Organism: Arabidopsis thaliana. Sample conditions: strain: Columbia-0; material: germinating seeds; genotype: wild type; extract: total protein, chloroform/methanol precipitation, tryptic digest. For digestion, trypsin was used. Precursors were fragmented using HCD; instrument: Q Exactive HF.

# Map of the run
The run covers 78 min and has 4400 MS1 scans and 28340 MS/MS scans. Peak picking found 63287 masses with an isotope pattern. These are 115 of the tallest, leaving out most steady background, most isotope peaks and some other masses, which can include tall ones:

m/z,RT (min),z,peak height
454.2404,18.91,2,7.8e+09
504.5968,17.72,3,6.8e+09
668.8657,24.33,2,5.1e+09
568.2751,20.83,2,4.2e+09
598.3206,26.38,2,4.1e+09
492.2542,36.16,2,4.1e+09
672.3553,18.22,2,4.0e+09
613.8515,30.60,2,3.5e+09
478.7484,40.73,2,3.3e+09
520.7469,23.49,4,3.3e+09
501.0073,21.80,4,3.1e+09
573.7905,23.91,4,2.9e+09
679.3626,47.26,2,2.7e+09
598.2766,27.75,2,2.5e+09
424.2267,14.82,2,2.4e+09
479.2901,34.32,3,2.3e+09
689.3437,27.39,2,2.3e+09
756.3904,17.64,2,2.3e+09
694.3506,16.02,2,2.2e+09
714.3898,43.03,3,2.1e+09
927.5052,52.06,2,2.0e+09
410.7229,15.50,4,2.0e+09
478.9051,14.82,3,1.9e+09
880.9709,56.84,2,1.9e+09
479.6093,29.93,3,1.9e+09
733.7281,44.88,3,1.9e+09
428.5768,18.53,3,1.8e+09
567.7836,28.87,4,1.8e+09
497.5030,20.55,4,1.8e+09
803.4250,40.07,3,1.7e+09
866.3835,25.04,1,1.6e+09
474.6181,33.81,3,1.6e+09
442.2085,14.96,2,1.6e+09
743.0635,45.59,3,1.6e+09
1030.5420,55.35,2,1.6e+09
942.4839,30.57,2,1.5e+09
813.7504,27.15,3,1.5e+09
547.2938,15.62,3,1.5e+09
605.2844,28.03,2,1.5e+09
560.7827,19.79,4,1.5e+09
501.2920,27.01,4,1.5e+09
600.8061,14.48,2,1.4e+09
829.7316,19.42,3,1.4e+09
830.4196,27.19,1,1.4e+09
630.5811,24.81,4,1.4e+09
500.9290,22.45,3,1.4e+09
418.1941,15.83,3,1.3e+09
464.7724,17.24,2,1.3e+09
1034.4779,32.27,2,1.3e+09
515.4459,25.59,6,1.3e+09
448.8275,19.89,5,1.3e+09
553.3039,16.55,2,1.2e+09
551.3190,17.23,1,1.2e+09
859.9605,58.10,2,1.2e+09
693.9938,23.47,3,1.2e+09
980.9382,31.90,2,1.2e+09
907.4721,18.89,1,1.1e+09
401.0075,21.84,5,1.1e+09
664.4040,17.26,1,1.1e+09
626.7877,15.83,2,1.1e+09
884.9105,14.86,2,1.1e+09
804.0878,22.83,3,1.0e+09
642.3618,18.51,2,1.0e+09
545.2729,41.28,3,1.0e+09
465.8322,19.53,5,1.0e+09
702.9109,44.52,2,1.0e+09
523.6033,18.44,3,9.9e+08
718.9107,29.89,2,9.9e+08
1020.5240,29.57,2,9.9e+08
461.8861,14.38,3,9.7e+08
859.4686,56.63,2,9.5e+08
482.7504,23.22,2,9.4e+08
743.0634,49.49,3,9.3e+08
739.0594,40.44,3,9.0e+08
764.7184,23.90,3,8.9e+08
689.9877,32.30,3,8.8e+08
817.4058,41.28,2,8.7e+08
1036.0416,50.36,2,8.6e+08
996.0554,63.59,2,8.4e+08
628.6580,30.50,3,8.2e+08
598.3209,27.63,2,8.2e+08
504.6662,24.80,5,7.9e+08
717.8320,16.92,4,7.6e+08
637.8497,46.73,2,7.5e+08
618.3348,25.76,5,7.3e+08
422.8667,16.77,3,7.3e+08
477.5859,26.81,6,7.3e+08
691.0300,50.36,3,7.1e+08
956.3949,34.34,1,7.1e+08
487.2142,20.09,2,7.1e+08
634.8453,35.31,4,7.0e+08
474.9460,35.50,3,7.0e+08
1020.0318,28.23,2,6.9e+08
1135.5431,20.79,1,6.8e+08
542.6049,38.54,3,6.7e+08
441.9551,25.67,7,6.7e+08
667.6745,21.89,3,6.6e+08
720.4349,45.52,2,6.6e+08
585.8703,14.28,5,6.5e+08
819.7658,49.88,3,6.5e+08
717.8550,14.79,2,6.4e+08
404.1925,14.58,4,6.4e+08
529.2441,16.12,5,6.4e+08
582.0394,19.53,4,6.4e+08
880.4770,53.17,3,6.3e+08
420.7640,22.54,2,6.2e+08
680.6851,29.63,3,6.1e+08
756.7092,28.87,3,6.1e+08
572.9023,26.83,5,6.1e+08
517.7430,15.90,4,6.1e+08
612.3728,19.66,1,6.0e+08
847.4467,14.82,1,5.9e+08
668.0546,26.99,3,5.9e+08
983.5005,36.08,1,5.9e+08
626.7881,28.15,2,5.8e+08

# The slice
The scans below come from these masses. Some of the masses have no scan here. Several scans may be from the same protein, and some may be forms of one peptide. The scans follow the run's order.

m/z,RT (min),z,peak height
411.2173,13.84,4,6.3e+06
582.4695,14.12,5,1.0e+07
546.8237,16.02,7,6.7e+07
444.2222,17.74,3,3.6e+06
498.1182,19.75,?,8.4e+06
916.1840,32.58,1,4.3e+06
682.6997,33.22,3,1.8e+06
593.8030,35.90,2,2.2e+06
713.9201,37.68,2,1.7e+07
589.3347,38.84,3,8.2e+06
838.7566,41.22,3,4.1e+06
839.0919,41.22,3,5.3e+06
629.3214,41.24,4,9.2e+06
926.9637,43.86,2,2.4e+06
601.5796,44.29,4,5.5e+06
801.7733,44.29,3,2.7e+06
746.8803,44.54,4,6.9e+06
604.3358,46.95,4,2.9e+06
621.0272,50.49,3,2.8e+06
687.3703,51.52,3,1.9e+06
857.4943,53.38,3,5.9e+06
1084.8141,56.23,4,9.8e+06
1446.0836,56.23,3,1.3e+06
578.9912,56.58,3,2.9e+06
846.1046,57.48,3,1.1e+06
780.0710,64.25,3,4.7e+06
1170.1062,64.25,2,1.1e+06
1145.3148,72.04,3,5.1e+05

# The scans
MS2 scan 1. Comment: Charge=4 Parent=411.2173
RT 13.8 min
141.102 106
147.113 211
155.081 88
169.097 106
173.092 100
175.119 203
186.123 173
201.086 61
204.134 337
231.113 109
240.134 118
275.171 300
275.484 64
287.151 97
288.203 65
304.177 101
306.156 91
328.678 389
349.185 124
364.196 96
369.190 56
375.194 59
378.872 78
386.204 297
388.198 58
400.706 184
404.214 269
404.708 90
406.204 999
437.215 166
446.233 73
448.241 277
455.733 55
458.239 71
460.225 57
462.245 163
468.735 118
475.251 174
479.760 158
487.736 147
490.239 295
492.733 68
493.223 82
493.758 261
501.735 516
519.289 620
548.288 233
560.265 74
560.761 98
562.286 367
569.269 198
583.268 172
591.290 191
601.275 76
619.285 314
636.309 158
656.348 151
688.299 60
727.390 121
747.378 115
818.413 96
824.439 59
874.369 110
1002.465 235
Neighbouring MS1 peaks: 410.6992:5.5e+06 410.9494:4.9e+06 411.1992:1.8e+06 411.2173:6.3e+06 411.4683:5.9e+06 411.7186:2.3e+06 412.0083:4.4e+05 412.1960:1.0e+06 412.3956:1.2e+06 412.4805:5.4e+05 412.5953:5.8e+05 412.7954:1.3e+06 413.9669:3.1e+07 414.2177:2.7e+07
Proposed peptide: FRGEEKAPAHLGSSR
Estimated confidence: 99%
Competing matches: -
Ion assignments:
  141.102 int AP-28
  169.097 int AP
  175.119 y1
  240.134 int APA
  275.484 y8^3
  287.151 b2-17
  304.177 b2
  306.156 int PAH
  328.678 y6^2
  349.185 y3
  364.196 y7^2
  375.194 b10^3
  388.198 y4-18
  400.706 b7-18^2
  406.204 y4
  448.241 y9^2
  458.239 b8^2
  462.245 a4
  490.239 b4
  493.758 b9^2
  519.289 y5
  562.286 b10^2
  591.290 a5
  601.275 b5-18
  619.285 b5
  656.348 y6
  727.390 y7
  747.378 b6
  818.413 b7
  824.439 y8
Likely interfering peptide: KWREESGEYAEAGK, charge 4, m/z 410.70; its peaks: y1 147.113, y2 204.134, y3 275.171, y4 404.214, y5 475.251, b8 1002.465

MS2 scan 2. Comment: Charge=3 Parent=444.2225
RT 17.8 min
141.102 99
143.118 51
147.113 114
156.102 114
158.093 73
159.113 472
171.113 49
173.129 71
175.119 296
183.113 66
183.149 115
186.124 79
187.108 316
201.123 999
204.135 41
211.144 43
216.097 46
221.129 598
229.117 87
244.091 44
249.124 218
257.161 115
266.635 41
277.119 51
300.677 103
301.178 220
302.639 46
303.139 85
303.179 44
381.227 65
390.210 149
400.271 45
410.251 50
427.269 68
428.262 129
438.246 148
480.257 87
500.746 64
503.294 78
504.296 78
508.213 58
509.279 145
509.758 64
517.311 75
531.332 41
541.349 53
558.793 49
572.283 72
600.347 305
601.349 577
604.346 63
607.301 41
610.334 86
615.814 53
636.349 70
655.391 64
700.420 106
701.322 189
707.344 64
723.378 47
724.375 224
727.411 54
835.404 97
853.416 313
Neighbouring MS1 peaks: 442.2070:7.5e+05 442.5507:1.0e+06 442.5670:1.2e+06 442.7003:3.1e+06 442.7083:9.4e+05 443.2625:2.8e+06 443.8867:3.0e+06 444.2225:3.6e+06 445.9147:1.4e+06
Proposed peptide: DITFENTAGPHK selected as M+1
Estimated confidence: 99%
Competing matches: -
Ion assignments:
  147.113 y1
  201.123 a2
  229.117 b2
  381.227 y3
  438.246 y4
  500.746 y9^2
  509.279 y5
  610.334 y6
  707.344 y7-17
  724.375 y7
  835.404 y8-18
  853.416 y8

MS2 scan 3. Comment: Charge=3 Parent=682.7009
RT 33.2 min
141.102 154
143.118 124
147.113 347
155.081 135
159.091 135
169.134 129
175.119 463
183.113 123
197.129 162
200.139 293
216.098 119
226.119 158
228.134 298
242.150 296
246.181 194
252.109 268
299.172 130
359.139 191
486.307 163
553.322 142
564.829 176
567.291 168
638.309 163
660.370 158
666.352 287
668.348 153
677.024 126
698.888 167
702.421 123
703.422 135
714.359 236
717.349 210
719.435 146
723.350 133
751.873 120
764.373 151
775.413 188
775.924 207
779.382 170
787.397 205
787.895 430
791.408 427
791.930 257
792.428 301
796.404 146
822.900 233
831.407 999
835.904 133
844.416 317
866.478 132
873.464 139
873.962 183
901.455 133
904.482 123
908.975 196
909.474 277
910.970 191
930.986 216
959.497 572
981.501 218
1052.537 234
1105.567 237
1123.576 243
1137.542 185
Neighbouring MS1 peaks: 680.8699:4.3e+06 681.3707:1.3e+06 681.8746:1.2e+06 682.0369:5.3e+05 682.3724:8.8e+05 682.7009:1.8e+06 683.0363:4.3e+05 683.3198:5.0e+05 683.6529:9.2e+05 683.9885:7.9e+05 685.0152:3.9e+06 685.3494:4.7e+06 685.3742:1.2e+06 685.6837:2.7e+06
Proposed peptide: KPGMTRDDLFNINANIVK
Estimated confidence: 90%
Competing matches: -
Ion assignments:
  147.113 y1
  246.181 y2
  299.172 int INA
  564.829 y10-17^2
  638.309 b11^2
  677.024 precursor-17^3
  751.873 b13^2
  787.397 b14^2
  835.904 b15-17^2
  844.416 b15^2
  910.970 y16^2
  959.497 y17^2

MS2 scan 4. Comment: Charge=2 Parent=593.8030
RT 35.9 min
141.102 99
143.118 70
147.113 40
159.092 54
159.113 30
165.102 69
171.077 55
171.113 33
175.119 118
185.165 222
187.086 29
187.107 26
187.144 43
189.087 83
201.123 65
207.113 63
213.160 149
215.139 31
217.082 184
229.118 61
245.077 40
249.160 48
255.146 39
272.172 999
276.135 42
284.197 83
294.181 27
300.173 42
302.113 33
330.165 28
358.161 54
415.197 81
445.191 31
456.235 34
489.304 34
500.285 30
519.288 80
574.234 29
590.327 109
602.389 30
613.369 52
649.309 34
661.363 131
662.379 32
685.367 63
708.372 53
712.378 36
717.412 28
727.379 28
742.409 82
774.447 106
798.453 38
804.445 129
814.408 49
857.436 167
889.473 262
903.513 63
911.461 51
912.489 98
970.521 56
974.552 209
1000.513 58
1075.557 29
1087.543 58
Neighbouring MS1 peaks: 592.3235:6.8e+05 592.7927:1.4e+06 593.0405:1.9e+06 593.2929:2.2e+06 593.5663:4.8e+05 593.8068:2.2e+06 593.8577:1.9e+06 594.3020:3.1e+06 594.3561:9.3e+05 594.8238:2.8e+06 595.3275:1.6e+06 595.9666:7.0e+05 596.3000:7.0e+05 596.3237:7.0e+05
Proposed peptide: TDIDELIDPR
Estimated confidence: 99%
Competing matches: -
Ion assignments:
  175.119 y1
  189.087 a2
  217.082 b2
  255.146 y2-17
  272.172 y2
  330.165 b3
  358.161 int IDE
  445.191 b4
  500.285 y4
  574.234 b5
  613.369 y5
  742.409 y6
  857.436 y7
  970.521 y8
Likely interfering peptide: IVAVSDITGAIK, charge 2, m/z 593.86; its peaks: y1 147.113, b2 213.160, b3 284.197, y5 489.304, y6 602.389, y7 717.412, y8 804.445, y9 903.513, y10 974.552

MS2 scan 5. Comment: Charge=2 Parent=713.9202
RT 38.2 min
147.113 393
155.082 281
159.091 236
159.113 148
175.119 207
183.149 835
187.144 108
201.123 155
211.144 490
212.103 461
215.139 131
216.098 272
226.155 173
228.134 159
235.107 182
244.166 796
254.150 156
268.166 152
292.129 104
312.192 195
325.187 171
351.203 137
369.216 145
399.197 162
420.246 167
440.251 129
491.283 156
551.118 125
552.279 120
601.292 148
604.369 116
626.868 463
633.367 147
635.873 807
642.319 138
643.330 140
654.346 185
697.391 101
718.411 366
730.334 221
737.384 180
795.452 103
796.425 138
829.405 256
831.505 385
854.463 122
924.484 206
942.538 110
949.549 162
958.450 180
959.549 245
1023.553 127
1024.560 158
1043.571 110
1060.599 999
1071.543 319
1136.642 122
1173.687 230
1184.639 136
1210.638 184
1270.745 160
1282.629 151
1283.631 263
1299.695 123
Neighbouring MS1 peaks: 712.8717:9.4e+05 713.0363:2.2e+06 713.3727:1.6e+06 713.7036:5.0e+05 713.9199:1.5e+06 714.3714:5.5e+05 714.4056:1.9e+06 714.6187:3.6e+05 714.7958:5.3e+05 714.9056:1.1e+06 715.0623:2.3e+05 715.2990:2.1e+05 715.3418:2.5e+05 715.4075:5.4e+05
Proposed peptide: GVPLTQLNLASSVK
Estimated confidence: 99%
Competing matches: -
Ion assignments:
  147.113 y1
  226.155 a3
  254.150 b3
  312.192 int PLT
  420.246 y4
  440.251 int PLTQ
  491.283 y5
  604.369 y6
  626.868 y12-18^2
  635.873 y12^2
  718.411 y7
  959.549 y9
  1043.571 y10-17
  1060.599 y10
  1173.687 y11
  1270.745 y12

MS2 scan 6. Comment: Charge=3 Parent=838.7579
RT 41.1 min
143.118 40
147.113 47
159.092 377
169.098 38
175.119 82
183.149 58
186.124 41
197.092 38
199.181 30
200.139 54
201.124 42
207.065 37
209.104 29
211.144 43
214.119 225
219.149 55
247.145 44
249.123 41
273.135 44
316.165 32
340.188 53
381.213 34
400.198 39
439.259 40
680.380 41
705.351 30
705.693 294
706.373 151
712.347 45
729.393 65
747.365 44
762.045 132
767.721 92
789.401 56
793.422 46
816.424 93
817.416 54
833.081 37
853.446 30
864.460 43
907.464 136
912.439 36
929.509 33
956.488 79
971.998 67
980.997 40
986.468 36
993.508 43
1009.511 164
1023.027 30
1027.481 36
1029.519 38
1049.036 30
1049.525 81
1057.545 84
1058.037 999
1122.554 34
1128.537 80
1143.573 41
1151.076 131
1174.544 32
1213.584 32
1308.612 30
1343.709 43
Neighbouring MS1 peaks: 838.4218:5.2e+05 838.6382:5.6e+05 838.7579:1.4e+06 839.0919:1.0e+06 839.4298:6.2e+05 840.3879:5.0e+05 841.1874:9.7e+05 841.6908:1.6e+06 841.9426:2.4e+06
Proposed peptide: VNWPGFHVLRGEEEASPFTVSR
Estimated confidence: 99%
Competing matches: -
Ion assignments:
  159.092 Imm-W
  175.119 y1
  186.124 a2
  197.092 b2-17
  201.124 int TV
  214.119 b2
  249.123 int FT
  400.198 b3
  705.693 y19^3
  767.721 y20^3
  789.401 y14^2
  793.422 y7
  833.081 precursor-17^3
  864.460 y8
  907.464 y16^2
  971.998 y17-18^2
  980.997 y17^2
  993.508 y9
  1009.511 y18^2
  1049.036 y19-18^2
  1049.525 y19-17^2
  1058.037 y19^2
  1122.554 y10
  1151.076 y20^2
  1308.612 y12

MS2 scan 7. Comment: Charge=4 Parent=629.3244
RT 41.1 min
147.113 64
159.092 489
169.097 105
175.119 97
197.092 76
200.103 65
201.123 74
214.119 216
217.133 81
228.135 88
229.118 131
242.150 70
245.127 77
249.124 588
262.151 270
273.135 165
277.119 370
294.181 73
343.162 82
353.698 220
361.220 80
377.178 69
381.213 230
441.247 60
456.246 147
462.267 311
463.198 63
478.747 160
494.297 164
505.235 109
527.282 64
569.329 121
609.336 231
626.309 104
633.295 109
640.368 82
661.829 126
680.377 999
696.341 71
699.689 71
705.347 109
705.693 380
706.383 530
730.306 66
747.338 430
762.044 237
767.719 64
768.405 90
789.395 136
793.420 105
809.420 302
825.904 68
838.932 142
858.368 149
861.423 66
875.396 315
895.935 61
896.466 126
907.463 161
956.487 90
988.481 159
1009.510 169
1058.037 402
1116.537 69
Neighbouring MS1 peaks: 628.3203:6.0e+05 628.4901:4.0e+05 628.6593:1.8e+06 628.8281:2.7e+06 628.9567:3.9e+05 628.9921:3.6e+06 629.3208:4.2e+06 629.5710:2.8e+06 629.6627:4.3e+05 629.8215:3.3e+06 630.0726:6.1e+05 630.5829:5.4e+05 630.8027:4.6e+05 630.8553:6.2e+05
The same neutral mass as scan 6, at another charge and at about the same time. The peaks in common include scan 6's y1, y7, y14^2, y16^2, y18^2, y19^2, y19^3 and y20^3.
Proposed peptide: VNWPGFHVLRGEEEASPFTVSR
Estimated confidence: 90%
Competing matches: -
Ion assignments:
  159.092 Imm-W
  175.119 y1
  197.092 b2-17
  214.119 b2
  245.127 y2-17
  262.151 y2
  353.698 y6^2
  361.220 y3
  462.267 y4
  609.336 y5
  705.693 y19^3
  706.383 y6
  767.719 y20^3
  789.395 y14^2
  793.420 y7
  825.904 b14^2
  838.932 y15^2
  861.423 b15^2
  895.935 b16-18^2
  907.463 y16^2
  1009.510 y18^2
  1058.037 y19^2
Likely interfering peptide: IDVQLAQQLQNQQDSR, charge 3, m/z 628.66; its peaks: b2 229.118, y3 377.178, b4 456.246, y4 505.235, b5 569.329, y5 633.295, b6 640.368, y6 747.338, y7 875.396, y8 988.481, y9 1116.537

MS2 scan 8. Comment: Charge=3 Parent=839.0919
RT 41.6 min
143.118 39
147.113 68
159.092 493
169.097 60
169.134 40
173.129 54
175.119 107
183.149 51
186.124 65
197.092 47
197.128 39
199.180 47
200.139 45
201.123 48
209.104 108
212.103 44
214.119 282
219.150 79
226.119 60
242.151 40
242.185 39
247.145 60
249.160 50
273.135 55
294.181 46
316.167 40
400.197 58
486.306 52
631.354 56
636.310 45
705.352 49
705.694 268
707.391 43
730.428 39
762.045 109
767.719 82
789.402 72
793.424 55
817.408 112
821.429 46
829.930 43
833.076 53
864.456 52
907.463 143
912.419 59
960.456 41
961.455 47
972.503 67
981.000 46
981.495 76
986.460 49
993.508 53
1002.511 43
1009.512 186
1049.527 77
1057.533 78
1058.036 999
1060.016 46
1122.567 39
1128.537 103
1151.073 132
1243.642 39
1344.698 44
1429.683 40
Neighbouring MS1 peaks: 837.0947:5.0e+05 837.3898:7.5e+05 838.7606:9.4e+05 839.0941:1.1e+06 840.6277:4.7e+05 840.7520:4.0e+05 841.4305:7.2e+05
Proposed peptide: VNWPGFHVLRGEEEASPFTVSR selected as M+1
Estimated confidence: 90%
Competing matches: -
Ion assignments:
  159.092 Imm-W
  173.129 int TV-28
  175.119 y1
  186.124 a2
  197.092 b2-17
  201.123 int TV
  214.119 b2
  400.197 b3
  705.694 y19^3
  767.719 y20^3
  789.402 y14^2
  793.424 y7
  829.930 y15-18^2
  833.076 precursor-17^3
  864.456 y8
  907.463 y16^2
  981.000 y17^2
  981.495 y17^2 M+1
  993.508 y9
  1009.512 y18^2
  1049.527 y19-17^2
  1058.036 y19^2
  1151.073 y20^2

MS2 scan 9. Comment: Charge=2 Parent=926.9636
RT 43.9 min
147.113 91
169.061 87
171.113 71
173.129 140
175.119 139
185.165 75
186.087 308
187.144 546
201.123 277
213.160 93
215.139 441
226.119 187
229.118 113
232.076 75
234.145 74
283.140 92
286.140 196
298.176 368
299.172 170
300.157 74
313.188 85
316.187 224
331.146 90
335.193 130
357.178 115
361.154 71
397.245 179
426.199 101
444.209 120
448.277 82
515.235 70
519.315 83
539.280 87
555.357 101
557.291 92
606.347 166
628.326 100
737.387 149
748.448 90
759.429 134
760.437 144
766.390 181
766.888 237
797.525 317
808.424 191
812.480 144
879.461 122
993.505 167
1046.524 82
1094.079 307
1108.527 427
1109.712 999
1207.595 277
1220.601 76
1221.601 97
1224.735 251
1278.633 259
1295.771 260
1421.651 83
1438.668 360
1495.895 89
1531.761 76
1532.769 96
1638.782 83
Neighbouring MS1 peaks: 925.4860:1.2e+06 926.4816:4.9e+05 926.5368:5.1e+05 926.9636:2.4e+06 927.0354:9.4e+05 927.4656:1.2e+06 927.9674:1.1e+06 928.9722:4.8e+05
Proposed peptide: TITVC(cam)AVDNAAMSALTSK
Estimated confidence: 99%
Competing matches: -
Ion assignments:
  147.113 y1
  171.113 int AV
  173.129 int TV-28
  186.087 int NA
  187.144 a2
  201.123 int TV
  215.139 b2
  232.076 int C(cam)A
  234.145 y2
  286.140 int AVD
  298.176 b3-18
  316.187 b3
  331.146 int VC(cam)A
  335.193 y3
  361.154 int TVC(cam)
  397.245 b4-18
  448.277 y4
  519.315 y5
  606.347 y6
  737.387 y7
  808.424 y8
  879.461 y9
  993.505 y10
  1108.527 y11
  1207.595 y12
  1278.633 y13
  1421.651 y14-17
  1438.668 y14
  1638.782 y16

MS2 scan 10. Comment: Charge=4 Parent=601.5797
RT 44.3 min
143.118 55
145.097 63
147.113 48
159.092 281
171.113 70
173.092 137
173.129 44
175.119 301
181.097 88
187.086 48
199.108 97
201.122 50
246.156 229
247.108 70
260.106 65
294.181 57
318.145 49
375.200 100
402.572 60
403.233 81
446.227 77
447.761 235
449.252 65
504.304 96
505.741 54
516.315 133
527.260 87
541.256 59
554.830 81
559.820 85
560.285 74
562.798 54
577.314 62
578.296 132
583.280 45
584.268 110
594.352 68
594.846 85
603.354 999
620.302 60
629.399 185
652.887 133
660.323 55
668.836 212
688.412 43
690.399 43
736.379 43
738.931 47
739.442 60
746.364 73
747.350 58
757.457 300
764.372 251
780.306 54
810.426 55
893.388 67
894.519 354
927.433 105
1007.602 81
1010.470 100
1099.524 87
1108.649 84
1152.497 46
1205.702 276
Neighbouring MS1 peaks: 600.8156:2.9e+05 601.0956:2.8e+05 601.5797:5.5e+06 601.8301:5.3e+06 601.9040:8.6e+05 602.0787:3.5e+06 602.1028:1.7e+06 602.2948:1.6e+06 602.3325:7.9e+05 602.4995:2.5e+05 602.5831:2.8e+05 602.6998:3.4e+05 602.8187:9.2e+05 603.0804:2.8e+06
Proposed peptide: KYNATWYTAVPTIHQIILDR
Estimated confidence: 99%
Competing matches: -
Ion assignments:
  143.118 int AV-28
  145.097 int AT-28
  159.092 Imm-W
  171.113 int AV
  173.092 int AT
  175.119 y1
  181.097 int PT-18
  199.108 int PT
  402.572 y10^3
  403.233 y3
  447.761 y7^2
  449.252 int PTIH
  504.304 y8^2
  505.741 b8-18^2
  516.315 y4
  541.256 b9-18^2
  554.830 y9^2
  560.285 b5-18
  577.314 int PTIHQ
  578.296 b5
  594.352 y10-18^2
  594.846 y10-17^2
  603.354 y10^2
  629.399 y5
  652.887 y11^2
  688.412 y12^2
  690.399 int PTIHQI
  736.379 a6
  738.931 y13^2
  739.442 y6-18
  746.364 b6-18
  747.350 b6-17
  757.457 y6
  764.372 b6
  894.519 y7
  927.433 b7
  1007.602 y8
  1010.470 b8-18
  1099.524 b9
  1108.649 y9
  1205.702 y10

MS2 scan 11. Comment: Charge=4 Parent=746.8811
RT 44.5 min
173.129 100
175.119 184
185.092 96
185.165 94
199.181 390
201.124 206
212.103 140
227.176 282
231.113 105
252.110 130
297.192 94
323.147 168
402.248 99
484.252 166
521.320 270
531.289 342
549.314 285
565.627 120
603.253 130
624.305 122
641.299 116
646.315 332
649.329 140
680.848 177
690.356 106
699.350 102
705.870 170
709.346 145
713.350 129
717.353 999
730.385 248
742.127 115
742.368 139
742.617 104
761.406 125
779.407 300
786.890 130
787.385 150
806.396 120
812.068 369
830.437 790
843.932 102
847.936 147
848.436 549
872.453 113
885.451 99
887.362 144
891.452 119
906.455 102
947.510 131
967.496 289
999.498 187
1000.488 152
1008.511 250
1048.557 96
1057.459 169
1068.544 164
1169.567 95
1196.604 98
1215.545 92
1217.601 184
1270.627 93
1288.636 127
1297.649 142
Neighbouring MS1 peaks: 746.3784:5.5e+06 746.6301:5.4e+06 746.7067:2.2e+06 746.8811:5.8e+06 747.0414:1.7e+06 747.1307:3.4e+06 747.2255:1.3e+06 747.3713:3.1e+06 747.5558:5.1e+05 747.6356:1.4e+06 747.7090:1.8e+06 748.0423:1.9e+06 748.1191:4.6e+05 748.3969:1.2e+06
Proposed peptide: LLANHPSFSSFSHFLTQTHLADEINR selected as M+2
Estimated confidence: 99%
Competing matches: -
Ion assignments:
  175.119 y1
  185.092 int PS
  199.181 a2
  227.176 b2
  252.110 int NH
  323.147 int ANH
  402.248 y3
  484.252 b9^2
  521.320 a5
  531.289 y4
  549.314 b5
  565.627 y14^3
  646.315 y5
  649.329 y11^2
  705.870 y12^2
  713.350 b13^2
  717.353 y6
  742.127 precursor-17^4
  779.407 y13^2
  786.890 b14^2
  787.385 b14^2 M+1
  812.068 y21^3
  830.437 y7
  847.936 y14^2
  848.436 y14^2 M+1
  891.452 y15^2
  967.496 b9
  999.498 b18-18^2
  1008.511 b18^2
  1068.544 y9
  1196.604 y10
  1217.601 y21^2
  1270.627 b12-18
  1288.636 b12
  1297.649 y11

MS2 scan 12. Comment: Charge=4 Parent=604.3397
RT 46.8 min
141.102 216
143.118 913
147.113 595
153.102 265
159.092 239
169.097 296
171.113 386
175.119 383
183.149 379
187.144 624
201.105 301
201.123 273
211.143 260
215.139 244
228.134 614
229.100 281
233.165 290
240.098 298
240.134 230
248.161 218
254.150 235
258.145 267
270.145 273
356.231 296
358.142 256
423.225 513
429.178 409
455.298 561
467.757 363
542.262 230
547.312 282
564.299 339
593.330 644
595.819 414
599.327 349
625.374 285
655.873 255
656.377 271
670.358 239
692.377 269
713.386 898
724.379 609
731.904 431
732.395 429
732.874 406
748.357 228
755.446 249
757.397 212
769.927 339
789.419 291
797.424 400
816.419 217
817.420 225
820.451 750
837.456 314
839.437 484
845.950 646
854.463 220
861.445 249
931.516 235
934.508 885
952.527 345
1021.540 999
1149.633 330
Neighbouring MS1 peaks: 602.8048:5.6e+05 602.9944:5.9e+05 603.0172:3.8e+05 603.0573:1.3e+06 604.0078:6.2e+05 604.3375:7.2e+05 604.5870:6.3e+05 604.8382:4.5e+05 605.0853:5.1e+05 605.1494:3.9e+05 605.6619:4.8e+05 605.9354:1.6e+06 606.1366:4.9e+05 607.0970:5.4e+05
Proposed peptide: VQKVPATPMEALKSPLMGIFEK
Estimated confidence: 99%
Competing matches: -
Ion assignments:
  141.102 int PA-28
  143.118 int GI-28
  147.113 y1
  169.097 int PA
  171.113 int GI
  183.149 int PL-28
  201.105 int PM-28
  211.143 int PL
  228.134 b2
  229.100 int PM
  258.145 y2-18
  270.145 int PAT
  356.231 b3
  358.142 int PME
  423.225 y3
  429.178 int PMEA
  455.298 b4
  467.757 y8^2
  542.262 int PMEAL
  564.299 y15^3
  593.330 y5
  670.358 int PMEALK
  731.904 y13^2
  732.395 b14-17^2
  797.424 y14^2
  837.456 y7
  845.950 y15^2
  934.508 y8
  952.527 b9
  1021.540 y9
  1149.633 y10

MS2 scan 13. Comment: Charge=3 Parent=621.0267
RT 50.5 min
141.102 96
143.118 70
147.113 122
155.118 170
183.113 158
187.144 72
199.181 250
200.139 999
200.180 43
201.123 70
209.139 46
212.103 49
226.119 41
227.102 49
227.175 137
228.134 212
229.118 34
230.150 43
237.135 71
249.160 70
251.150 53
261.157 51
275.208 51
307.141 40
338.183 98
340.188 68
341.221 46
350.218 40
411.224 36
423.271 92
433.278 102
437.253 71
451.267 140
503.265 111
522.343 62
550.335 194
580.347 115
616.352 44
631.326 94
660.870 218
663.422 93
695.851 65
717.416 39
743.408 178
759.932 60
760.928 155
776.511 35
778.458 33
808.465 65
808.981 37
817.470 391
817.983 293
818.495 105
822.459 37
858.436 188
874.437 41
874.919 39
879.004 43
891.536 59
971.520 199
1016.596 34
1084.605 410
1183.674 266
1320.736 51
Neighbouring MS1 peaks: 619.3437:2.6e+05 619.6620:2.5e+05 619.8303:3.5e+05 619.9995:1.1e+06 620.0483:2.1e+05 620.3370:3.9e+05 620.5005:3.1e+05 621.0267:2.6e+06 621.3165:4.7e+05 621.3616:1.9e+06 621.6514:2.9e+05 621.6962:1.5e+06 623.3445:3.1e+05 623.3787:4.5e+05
Proposed peptide: NILSLHVLLDYFGTKK
Estimated confidence: 99%
Competing matches: -
Ion assignments:
  147.113 y1
  183.113 int LS-18
  199.181 int IL-28
  200.139 a2
  201.123 int LS
  209.139 int HV-28
  227.175 int IL
  228.134 b2
  229.118 int LD
  230.150 int TK
  237.135 int HV
  251.150 int LH
  275.208 y2
  338.183 int SLH
  341.221 b3
  350.218 int LHV
  411.224 b4-17
  433.278 y4
  437.253 int SLHV
  451.267 int LSLH
  580.347 y5
  660.870 y11^2
  717.416 y12^2
  743.408 y6
  760.928 y13^2
  808.465 y14-18^2
  817.470 y14^2
  858.436 y7
  971.520 y8
  1084.605 y9
  1183.674 y10
  1320.736 y11

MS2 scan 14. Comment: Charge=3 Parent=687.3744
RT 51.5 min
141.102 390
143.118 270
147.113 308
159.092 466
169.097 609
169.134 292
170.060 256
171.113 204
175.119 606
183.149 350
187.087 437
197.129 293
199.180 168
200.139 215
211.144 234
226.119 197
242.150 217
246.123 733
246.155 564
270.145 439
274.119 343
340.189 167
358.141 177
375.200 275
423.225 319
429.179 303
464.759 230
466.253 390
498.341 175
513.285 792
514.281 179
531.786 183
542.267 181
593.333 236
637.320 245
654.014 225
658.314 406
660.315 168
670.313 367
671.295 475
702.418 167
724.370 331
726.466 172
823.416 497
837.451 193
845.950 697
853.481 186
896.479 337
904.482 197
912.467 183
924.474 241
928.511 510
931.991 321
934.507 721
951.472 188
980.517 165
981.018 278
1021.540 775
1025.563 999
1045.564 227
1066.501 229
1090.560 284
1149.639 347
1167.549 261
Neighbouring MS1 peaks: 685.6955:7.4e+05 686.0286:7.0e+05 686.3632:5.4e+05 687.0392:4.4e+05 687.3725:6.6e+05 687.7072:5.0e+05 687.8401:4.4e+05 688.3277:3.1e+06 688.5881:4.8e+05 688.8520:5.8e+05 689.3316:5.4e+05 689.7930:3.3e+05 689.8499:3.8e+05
Proposed peptide: VPATPMEALKSPLMGIFEK selected as M+1
Estimated confidence: 99%
Competing matches: -
Ion assignments:
  147.113 y1
  169.134 a2
  197.129 b2
  270.145 int PAT
  358.141 int PME
  423.225 y3
  429.179 int PMEA
  542.267 int PMEAL
  593.333 y5
  654.014 y18^3
  724.370 y6
  837.451 y7
  845.950 y15^2
  896.479 y16^2
  931.991 y17^2
  934.507 y8
  980.517 y18^2
  981.018 y18^2 M+1
  1021.540 y9
  1149.639 y10

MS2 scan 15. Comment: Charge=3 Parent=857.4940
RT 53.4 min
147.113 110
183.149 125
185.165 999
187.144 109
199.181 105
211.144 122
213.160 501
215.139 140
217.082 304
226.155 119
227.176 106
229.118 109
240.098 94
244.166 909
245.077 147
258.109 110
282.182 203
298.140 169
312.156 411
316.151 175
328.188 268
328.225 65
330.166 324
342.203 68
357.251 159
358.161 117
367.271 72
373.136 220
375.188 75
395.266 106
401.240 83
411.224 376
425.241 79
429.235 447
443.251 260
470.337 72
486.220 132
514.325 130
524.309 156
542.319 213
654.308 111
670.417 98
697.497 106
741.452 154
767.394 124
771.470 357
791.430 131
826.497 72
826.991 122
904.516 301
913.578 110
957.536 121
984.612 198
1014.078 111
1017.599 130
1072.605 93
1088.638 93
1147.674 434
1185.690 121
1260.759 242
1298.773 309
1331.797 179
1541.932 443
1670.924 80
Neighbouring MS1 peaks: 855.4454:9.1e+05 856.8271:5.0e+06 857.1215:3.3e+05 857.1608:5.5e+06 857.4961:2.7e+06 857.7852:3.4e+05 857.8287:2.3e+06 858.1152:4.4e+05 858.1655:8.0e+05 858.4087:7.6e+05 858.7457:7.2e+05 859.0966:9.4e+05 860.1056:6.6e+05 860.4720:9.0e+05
Proposed peptide: IVDTLIDEQPLAIYATDKVLLPK selected as M+2
Estimated confidence: 99%
Competing matches: -
Ion assignments:
  147.113 y1
  183.149 int PL-28
  185.165 a2
  187.144 int TL-28
  199.181 int LI-28
  211.144 int PL
  213.160 b2
  215.139 int TL
  217.082 int DT
  226.155 y2-18
  227.176 int LI
  229.118 int ID
  240.098 int EQ-18
  244.166 y2
  245.077 int DE
  258.109 int EQ
  282.182 int PLA
  298.140 int VDT-18
  312.156 int DTL-18
  316.151 int VDT
  328.188 b3
  328.225 int TLI
  330.166 int DTL
  342.203 int LID
  357.251 y3
  358.161 int IDE
  373.136 int DEQ
  395.266 int PLAI
  401.240 a4
  411.224 b4-18
  429.235 b4
  443.251 int DTLI
  470.337 y4
  486.220 int IDEQ
  514.325 a5
  524.309 b5-18
  542.319 b5
  697.497 y6
  771.470 y14^2
  826.497 y15-18^2
  826.991 y15-17^2
  913.578 y8
  957.536 y17^2
  984.612 y9
  1014.078 y18^2
  1147.674 y10
  1260.759 y11
  1331.797 y12
  1541.932 y14

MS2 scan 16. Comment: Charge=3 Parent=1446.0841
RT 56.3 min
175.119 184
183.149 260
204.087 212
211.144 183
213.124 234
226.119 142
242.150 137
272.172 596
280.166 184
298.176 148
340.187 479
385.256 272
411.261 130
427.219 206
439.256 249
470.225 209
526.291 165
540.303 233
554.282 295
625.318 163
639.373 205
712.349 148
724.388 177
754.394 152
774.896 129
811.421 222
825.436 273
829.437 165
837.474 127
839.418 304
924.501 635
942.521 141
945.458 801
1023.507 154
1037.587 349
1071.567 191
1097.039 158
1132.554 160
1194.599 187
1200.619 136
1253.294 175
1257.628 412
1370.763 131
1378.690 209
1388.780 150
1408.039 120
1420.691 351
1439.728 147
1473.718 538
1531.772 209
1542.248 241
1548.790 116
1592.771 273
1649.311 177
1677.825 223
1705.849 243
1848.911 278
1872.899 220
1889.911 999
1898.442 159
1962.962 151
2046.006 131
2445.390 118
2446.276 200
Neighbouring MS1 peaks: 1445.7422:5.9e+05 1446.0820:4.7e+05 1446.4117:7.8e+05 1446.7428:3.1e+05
Proposed peptide: ISPIEVDAVLLTHPDVSQGVAFGVPDEKYGEEINC(cam)AVIPR selected as M+2
Estimated confidence: 99%
Competing matches: -
Ion assignments:
  175.119 y1
  183.149 int PI-28
  211.144 int PI
  272.172 y2
  280.166 b3-18
  298.176 b3
  340.187 int PIE
  385.256 y3
  411.261 b4
  427.219 int SPIE
  439.256 int PIEV
  470.225 int PDEK
  540.303 b5
  554.282 int PIEVD
  625.318 int PIEVDA
  639.373 b6
  754.394 b7
  774.896 y13^2
  825.436 b8
  829.437 y7
  839.418 y14^2
  924.501 b9
  942.521 y8
  945.458 y16^2
  1023.507 y18^2
  1037.587 b10
  1071.567 y9
  1097.039 y19^2
  1132.554 y20^2
  1257.628 y11
  1370.763 b13-18
  1388.780 b13
  1420.691 y12
  1439.728 precursor-17^3
  1473.718 y27^2
  1531.772 y13-17
  1542.248 y28^2
  1548.790 y13
  1592.771 y29^2
  1649.311 y30^2
  1677.825 y14
  1705.849 y31^2
  1872.899 y16-17
  1889.911 y16
  2046.006 y18

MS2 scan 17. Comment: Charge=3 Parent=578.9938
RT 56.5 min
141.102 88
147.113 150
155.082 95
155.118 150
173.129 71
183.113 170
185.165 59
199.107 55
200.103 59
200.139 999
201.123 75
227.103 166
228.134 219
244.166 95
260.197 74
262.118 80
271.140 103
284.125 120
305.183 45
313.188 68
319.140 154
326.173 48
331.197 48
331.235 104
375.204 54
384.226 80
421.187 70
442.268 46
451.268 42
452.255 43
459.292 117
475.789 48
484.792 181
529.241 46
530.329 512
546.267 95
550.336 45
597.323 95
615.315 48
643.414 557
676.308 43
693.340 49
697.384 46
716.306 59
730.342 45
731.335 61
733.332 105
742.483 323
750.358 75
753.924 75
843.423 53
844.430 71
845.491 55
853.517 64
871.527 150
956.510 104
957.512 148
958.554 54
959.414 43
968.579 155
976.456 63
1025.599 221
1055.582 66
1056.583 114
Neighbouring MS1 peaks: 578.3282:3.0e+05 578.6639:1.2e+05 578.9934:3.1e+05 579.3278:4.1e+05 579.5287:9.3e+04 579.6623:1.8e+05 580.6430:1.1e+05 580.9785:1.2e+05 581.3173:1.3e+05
Proposed peptide: NILSLHVLLDYFGTK selected as M+2
Estimated confidence: 98%
Competing matches: -
Ion assignments:
  147.113 y1
  200.139 a2
  228.134 b2
  305.183 y3
  451.268 int LSLH
  452.255 y4
  615.315 y5
  730.342 y6
  843.423 y7
  844.430 y7 M+1
  956.510 y8
  957.512 y8 M+1
  1055.582 y9
  1056.583 y9 M+1

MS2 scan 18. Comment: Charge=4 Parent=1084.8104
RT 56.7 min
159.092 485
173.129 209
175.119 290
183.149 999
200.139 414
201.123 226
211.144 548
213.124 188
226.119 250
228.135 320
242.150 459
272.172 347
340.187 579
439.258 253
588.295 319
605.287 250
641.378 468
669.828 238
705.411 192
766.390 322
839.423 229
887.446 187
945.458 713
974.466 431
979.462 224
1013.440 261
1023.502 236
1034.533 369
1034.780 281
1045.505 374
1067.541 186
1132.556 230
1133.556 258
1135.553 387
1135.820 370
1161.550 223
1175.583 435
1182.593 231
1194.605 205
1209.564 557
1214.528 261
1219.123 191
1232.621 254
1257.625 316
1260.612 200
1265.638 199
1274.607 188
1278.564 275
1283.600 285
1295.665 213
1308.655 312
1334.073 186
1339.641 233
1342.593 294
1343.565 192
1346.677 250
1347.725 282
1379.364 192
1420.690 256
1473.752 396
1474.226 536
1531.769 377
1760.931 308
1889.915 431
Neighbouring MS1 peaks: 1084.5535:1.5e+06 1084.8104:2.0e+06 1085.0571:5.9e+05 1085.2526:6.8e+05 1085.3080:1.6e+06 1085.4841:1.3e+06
Proposed peptide: ISPIEVDAVLLTHPDVSQGVAFGVPDEKYGEEINC(cam)AVIPR selected as M+2
Estimated confidence: 80%
Competing matches: ISPIEVDAVLLTHPDVSQ(deam)GVAFGVPDEKYGEEINC(cam)AVIPR selected as M+1, probability 10%
Either deamidation, or the instrument picked a heavier isotope.
Ion assignments, taking the likeliest candidate:
  173.129 a2
  175.119 y1
  201.123 b2
  228.135 int GVA
  272.172 y2
  340.187 int PIE
  439.258 int PIEV
  766.390 y13-17^2
  839.423 y14^2
  945.458 y16^2
  1023.502 y18^2
  1132.556 y20^2
  1182.593 y10-18
  1232.621 y34^3
  1257.625 y11
  1260.612 b35^3
  1265.638 y35^3
  1308.655 y36^3
  1420.690 y12
  1531.769 y13-17
  1889.915 y16

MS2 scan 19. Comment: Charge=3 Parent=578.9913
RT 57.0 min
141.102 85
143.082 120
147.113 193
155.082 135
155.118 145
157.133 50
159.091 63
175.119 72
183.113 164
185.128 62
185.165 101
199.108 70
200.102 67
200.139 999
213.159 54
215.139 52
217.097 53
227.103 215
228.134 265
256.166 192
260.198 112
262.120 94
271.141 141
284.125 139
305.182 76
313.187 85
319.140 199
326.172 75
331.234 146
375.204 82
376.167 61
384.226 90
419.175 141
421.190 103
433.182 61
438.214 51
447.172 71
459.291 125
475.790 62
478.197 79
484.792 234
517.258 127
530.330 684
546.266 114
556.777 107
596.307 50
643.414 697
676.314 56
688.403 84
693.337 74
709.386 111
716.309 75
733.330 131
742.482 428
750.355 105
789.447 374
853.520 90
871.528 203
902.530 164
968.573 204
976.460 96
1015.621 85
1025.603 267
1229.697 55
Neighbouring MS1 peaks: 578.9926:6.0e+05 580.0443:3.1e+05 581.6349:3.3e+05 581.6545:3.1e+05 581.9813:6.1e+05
Proposed peptide: unidentified

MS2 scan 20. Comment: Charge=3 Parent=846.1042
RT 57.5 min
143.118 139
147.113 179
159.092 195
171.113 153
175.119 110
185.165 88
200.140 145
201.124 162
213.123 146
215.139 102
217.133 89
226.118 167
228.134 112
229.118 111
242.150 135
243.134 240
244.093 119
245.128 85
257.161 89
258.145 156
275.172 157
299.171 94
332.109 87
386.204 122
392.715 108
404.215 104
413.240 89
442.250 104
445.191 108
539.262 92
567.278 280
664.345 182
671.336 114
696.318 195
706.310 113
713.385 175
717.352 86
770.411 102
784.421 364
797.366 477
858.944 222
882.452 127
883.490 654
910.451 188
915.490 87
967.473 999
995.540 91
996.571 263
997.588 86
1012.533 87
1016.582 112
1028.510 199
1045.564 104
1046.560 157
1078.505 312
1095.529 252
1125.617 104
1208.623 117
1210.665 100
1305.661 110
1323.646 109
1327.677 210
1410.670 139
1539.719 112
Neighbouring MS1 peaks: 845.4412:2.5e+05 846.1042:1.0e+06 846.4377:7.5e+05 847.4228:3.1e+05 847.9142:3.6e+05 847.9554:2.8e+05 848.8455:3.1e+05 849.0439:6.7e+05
Proposed peptide: IGKN(deam)GLEAVIESDLQGLTEYEQK selected as M+1
Estimated confidence: 90%
Competing matches: -
Ion assignments:
  143.118 a2
  147.113 y1
  171.113 b2
  201.124 int DL-28
  215.139 int LT
  229.118 int DL
  242.150 int LQ
  243.134 int LE
  257.161 y2-18
  258.145 y2-17
  275.172 y2
  299.171 int LQG
  332.109 int ESD
  386.204 y3-18
  392.715 b8^2
  404.215 y3
  413.240 int LEAV
  442.250 b9^2
  445.191 int IESD
  539.262 y9-18^2
  567.278 y4
  664.345 b13^2
  696.318 y5
  713.385 b7
  784.421 b8
  797.366 y6
  883.490 b9
  910.451 y7
  967.473 y8
  996.571 b10
  1078.505 y9-17
  1095.529 y9
  1125.617 b11
  1208.623 y10
  1323.646 y11
  1327.677 b13
  1410.670 y12
  1539.719 y13

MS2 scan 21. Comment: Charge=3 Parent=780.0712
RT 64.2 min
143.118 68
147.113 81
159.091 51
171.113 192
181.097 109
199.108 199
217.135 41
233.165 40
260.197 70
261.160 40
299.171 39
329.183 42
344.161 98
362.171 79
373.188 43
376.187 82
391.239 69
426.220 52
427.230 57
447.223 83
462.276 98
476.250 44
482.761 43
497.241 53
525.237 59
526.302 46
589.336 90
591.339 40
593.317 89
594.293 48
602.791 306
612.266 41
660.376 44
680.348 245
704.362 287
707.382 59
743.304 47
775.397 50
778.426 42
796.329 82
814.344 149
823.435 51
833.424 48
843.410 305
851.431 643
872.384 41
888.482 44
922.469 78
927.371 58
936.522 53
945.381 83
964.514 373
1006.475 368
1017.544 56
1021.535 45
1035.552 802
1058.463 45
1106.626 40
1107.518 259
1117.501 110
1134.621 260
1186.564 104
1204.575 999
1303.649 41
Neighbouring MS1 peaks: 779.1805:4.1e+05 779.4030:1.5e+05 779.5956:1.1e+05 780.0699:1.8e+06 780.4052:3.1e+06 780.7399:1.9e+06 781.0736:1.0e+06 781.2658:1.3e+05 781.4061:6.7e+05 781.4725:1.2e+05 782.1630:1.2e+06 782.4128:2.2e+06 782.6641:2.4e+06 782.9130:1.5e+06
Proposed peptide: KEAFLDFLAVPTYYSMAMLK
Estimated confidence: 99%
Competing matches: -
Ion assignments:
  143.118 int AV-28
  147.113 y1
  171.113 int AV
  181.097 int PT-18
  199.108 int PT
  233.165 int FL-28
  260.197 y2
  261.160 int FL
  329.183 b3
  344.161 int PTY-18
  362.171 int PTY
  376.187 int FLD
  391.239 y3
  426.220 b7^2
  447.223 int AFLD
  462.276 y4
  476.250 b4
  482.761 b8^2
  525.237 int PTYY
  589.336 b5
  593.317 y5
  602.791 y10^2
  612.266 int PTYYS
  680.348 y6
  704.362 b6
  743.304 int PTYYSM
  823.435 a7
  833.424 b7-18
  843.410 y7
  851.431 b7
  936.522 a8
  964.514 b8
  1006.475 y8
  1017.544 b9-18
  1035.552 b9
  1106.626 a10
  1107.518 y9
  1134.621 b10
  1186.564 y10-18
  1204.575 y10
  1303.649 y11

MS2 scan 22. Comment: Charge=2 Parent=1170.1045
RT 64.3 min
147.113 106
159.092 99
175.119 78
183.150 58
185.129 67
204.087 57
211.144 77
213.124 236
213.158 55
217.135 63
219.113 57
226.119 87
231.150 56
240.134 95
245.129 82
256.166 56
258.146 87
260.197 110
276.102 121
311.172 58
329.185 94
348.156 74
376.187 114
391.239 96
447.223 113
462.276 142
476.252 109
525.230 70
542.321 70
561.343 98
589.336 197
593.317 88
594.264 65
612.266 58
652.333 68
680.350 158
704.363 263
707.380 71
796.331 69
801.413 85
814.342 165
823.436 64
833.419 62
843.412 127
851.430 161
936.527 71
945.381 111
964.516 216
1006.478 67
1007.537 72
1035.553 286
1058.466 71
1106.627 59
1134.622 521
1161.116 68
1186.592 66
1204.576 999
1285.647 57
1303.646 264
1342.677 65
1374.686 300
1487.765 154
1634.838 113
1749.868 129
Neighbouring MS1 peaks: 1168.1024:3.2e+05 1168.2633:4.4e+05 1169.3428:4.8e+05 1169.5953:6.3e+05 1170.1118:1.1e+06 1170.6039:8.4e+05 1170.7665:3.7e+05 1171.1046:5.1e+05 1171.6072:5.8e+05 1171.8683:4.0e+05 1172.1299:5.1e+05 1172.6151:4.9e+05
Proposed peptide: KEAFLDFLAVPTYYSMAMLK selected as M+1
Estimated confidence: 99%
Competing matches: -
Ion assignments:
  147.113 y1
  185.129 int LA
  219.113 int AF
  240.134 b2-18
  258.146 b2
  260.197 y2
  311.172 b3-18
  329.185 b3
  348.156 int EAF
  376.187 int FLD
  391.239 y3
  447.223 int AFLD
  462.276 y4
  476.252 b4
  561.343 a5
  589.336 b5
  593.317 y5
  612.266 int PTYYS
  652.333 y11^2
  680.350 y6
  704.363 b6
  823.436 a7
  833.419 b7-18
  843.412 y7
  851.430 b7
  936.527 a8
  964.516 b8
  1006.478 y8
  1035.553 b9
  1106.627 a10
  1134.622 b10
  1204.576 y10
  1303.646 y11
  1374.686 y12
  1487.765 y13
  1634.838 y14
  1749.868 y15

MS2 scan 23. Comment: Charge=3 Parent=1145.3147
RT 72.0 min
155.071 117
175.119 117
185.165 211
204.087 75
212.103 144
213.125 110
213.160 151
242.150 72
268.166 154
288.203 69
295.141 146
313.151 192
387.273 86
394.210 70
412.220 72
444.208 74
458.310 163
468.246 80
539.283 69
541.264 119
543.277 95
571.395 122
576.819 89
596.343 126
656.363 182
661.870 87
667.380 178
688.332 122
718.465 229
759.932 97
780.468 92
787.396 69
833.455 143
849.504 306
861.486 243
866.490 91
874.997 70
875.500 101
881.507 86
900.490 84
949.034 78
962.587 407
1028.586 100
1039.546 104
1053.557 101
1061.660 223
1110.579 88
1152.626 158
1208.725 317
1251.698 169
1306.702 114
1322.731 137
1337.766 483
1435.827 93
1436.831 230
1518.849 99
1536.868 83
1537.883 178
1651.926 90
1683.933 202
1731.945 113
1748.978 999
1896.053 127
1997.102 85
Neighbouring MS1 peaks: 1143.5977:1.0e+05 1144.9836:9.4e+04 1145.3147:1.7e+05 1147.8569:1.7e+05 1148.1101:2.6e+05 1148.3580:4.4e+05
Proposed peptide: LVSDAGIKPGDVVALTFPNTVEFVIMFLAVIR selected as M+2
Estimated confidence: 99%
Competing matches: -
Ion assignments:
  175.119 y1
  185.165 a2
  212.103 int PN
  213.160 b2
  242.150 int AGI
  288.203 y2
  295.141 int PNT-18
  313.151 int PNT
  387.273 y3
  412.220 int PNTV
  444.208 int NTVE
  458.310 y4
  468.246 b5-18
  539.283 int PGDVVA
  541.264 int PNTVE
  543.277 b6
  571.395 y5
  576.819 b12^2
  656.363 b7
  661.870 b14^2
  688.332 int PNTVEF
  718.465 y6
  759.932 b16-18^2
  849.504 y7
  866.490 y15-17^2
  874.997 y15^2
  875.500 y15^2 M+1
  881.507 b9
  962.587 y8
  1053.557 b11
  1061.660 y9
  1152.626 b12
  1208.725 y10
  1251.698 b13
  1322.731 b14
  1337.766 y11
  1435.827 b15
  1436.831 y12
  1518.849 b16-18
  1536.868 b16
  1537.883 y13
  1651.926 y14
  1683.933 b17
  1731.945 y15-17
  1748.978 y15
  1896.053 y16
  1997.102 y17

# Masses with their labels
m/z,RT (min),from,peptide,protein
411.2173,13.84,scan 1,FRGEEKAPAHLGSSR,GDI1
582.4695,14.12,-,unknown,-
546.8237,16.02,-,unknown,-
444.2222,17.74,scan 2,DITFENTAGPHK selected as M+1,PME36
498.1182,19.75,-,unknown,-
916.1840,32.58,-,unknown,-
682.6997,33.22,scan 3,KPGMTRDDLFNINANIVK,At3g47520
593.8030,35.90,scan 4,TDIDELIDPR,PME36
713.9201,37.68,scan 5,GVPLTQLNLASSVK,AAE3
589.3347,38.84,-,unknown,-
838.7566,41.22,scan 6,VNWPGFHVLRGEEEASPFTVSR,PME36
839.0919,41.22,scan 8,VNWPGFHVLRGEEEASPFTVSR selected as M+1,PME36
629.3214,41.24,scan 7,VNWPGFHVLRGEEEASPFTVSR,PME36
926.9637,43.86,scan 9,TITVC(cam)AVDNAAMSALTSK,FLA1
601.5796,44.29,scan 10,KYNATWYTAVPTIHQIILDR,AAE3
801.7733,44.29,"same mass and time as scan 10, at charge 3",KYNATWYTAVPTIHQIILDR,AAE3
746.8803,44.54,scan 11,LLANHPSFSSFSHFLTQTHLADEINR selected as M+2,FLA1
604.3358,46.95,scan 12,VQKVPATPMEALKSPLMGIFEK,GDI1
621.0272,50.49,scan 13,NILSLHVLLDYFGTKK,FLA1
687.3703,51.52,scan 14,VPATPMEALKSPLMGIFEK selected as M+1,GDI1
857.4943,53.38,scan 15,IVDTLIDEQPLAIYATDKVLLPK selected as M+2,FLA1
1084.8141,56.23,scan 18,ISPIEVDAVLLTHPDVSQGVAFGVPDEKYGEEINC(cam)AVIPR selected as M+2 (uncertain),AAE3
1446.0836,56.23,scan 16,ISPIEVDAVLLTHPDVSQGVAFGVPDEKYGEEINC(cam)AVIPR selected as M+2,AAE3
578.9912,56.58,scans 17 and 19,NILSLHVLLDYFGTK selected as M+2,FLA1
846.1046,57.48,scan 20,IGKN(deam)GLEAVIESDLQGLTEYEQK selected as M+1,At3g47520
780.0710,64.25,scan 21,KEAFLDFLAVPTYYSMAMLK,FLA1
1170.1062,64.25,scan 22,KEAFLDFLAVPTYYSMAMLK selected as M+1,FLA1
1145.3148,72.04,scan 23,LVSDAGIKPGDVVALTFPNTVEFVIMFLAVIR selected as M+2,AAE3

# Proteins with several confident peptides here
- Scans 1, 12 and 14: 3 peptides of Guanosine nucleotide diphosphate dissociation inhibitor 1 (GDI1, Q96254). These scans cover residues 55-69 and 115-136 of its 445 residues.
- Scans 2, 4, 6, 7 and 8: 3 peptides of Probable pectinesterase/pectinesterase inhibitor 36 (PME36, Q84R10). These scans cover residues 300-311, 438-447 and 479-500 of its 519 residues.
- Scans 3 and 20: 2 peptides of Malate dehydrogenase, chloroplastic (At3g47520, Q9SN86). These scans cover residues 163-180 and 352-374 of its 403 residues.
- Scans 5, 10, 16, 18 and 23: 4 peptides of Oxalate--CoA ligase (AAE3, Q9SMT7). These scans cover residues 47-78, 179-192, 251-270 and 421-460 of its 514 residues.
- Scans 9, 11, 13, 15, 17, 21 and 22: 6 peptides of Fasciclin-like arabinogalactan protein 1 (FLA1, Q9FM65). These scans cover residues 30-55, 58-75, 84-99, 246-265 and 304-326 of its 424 residues.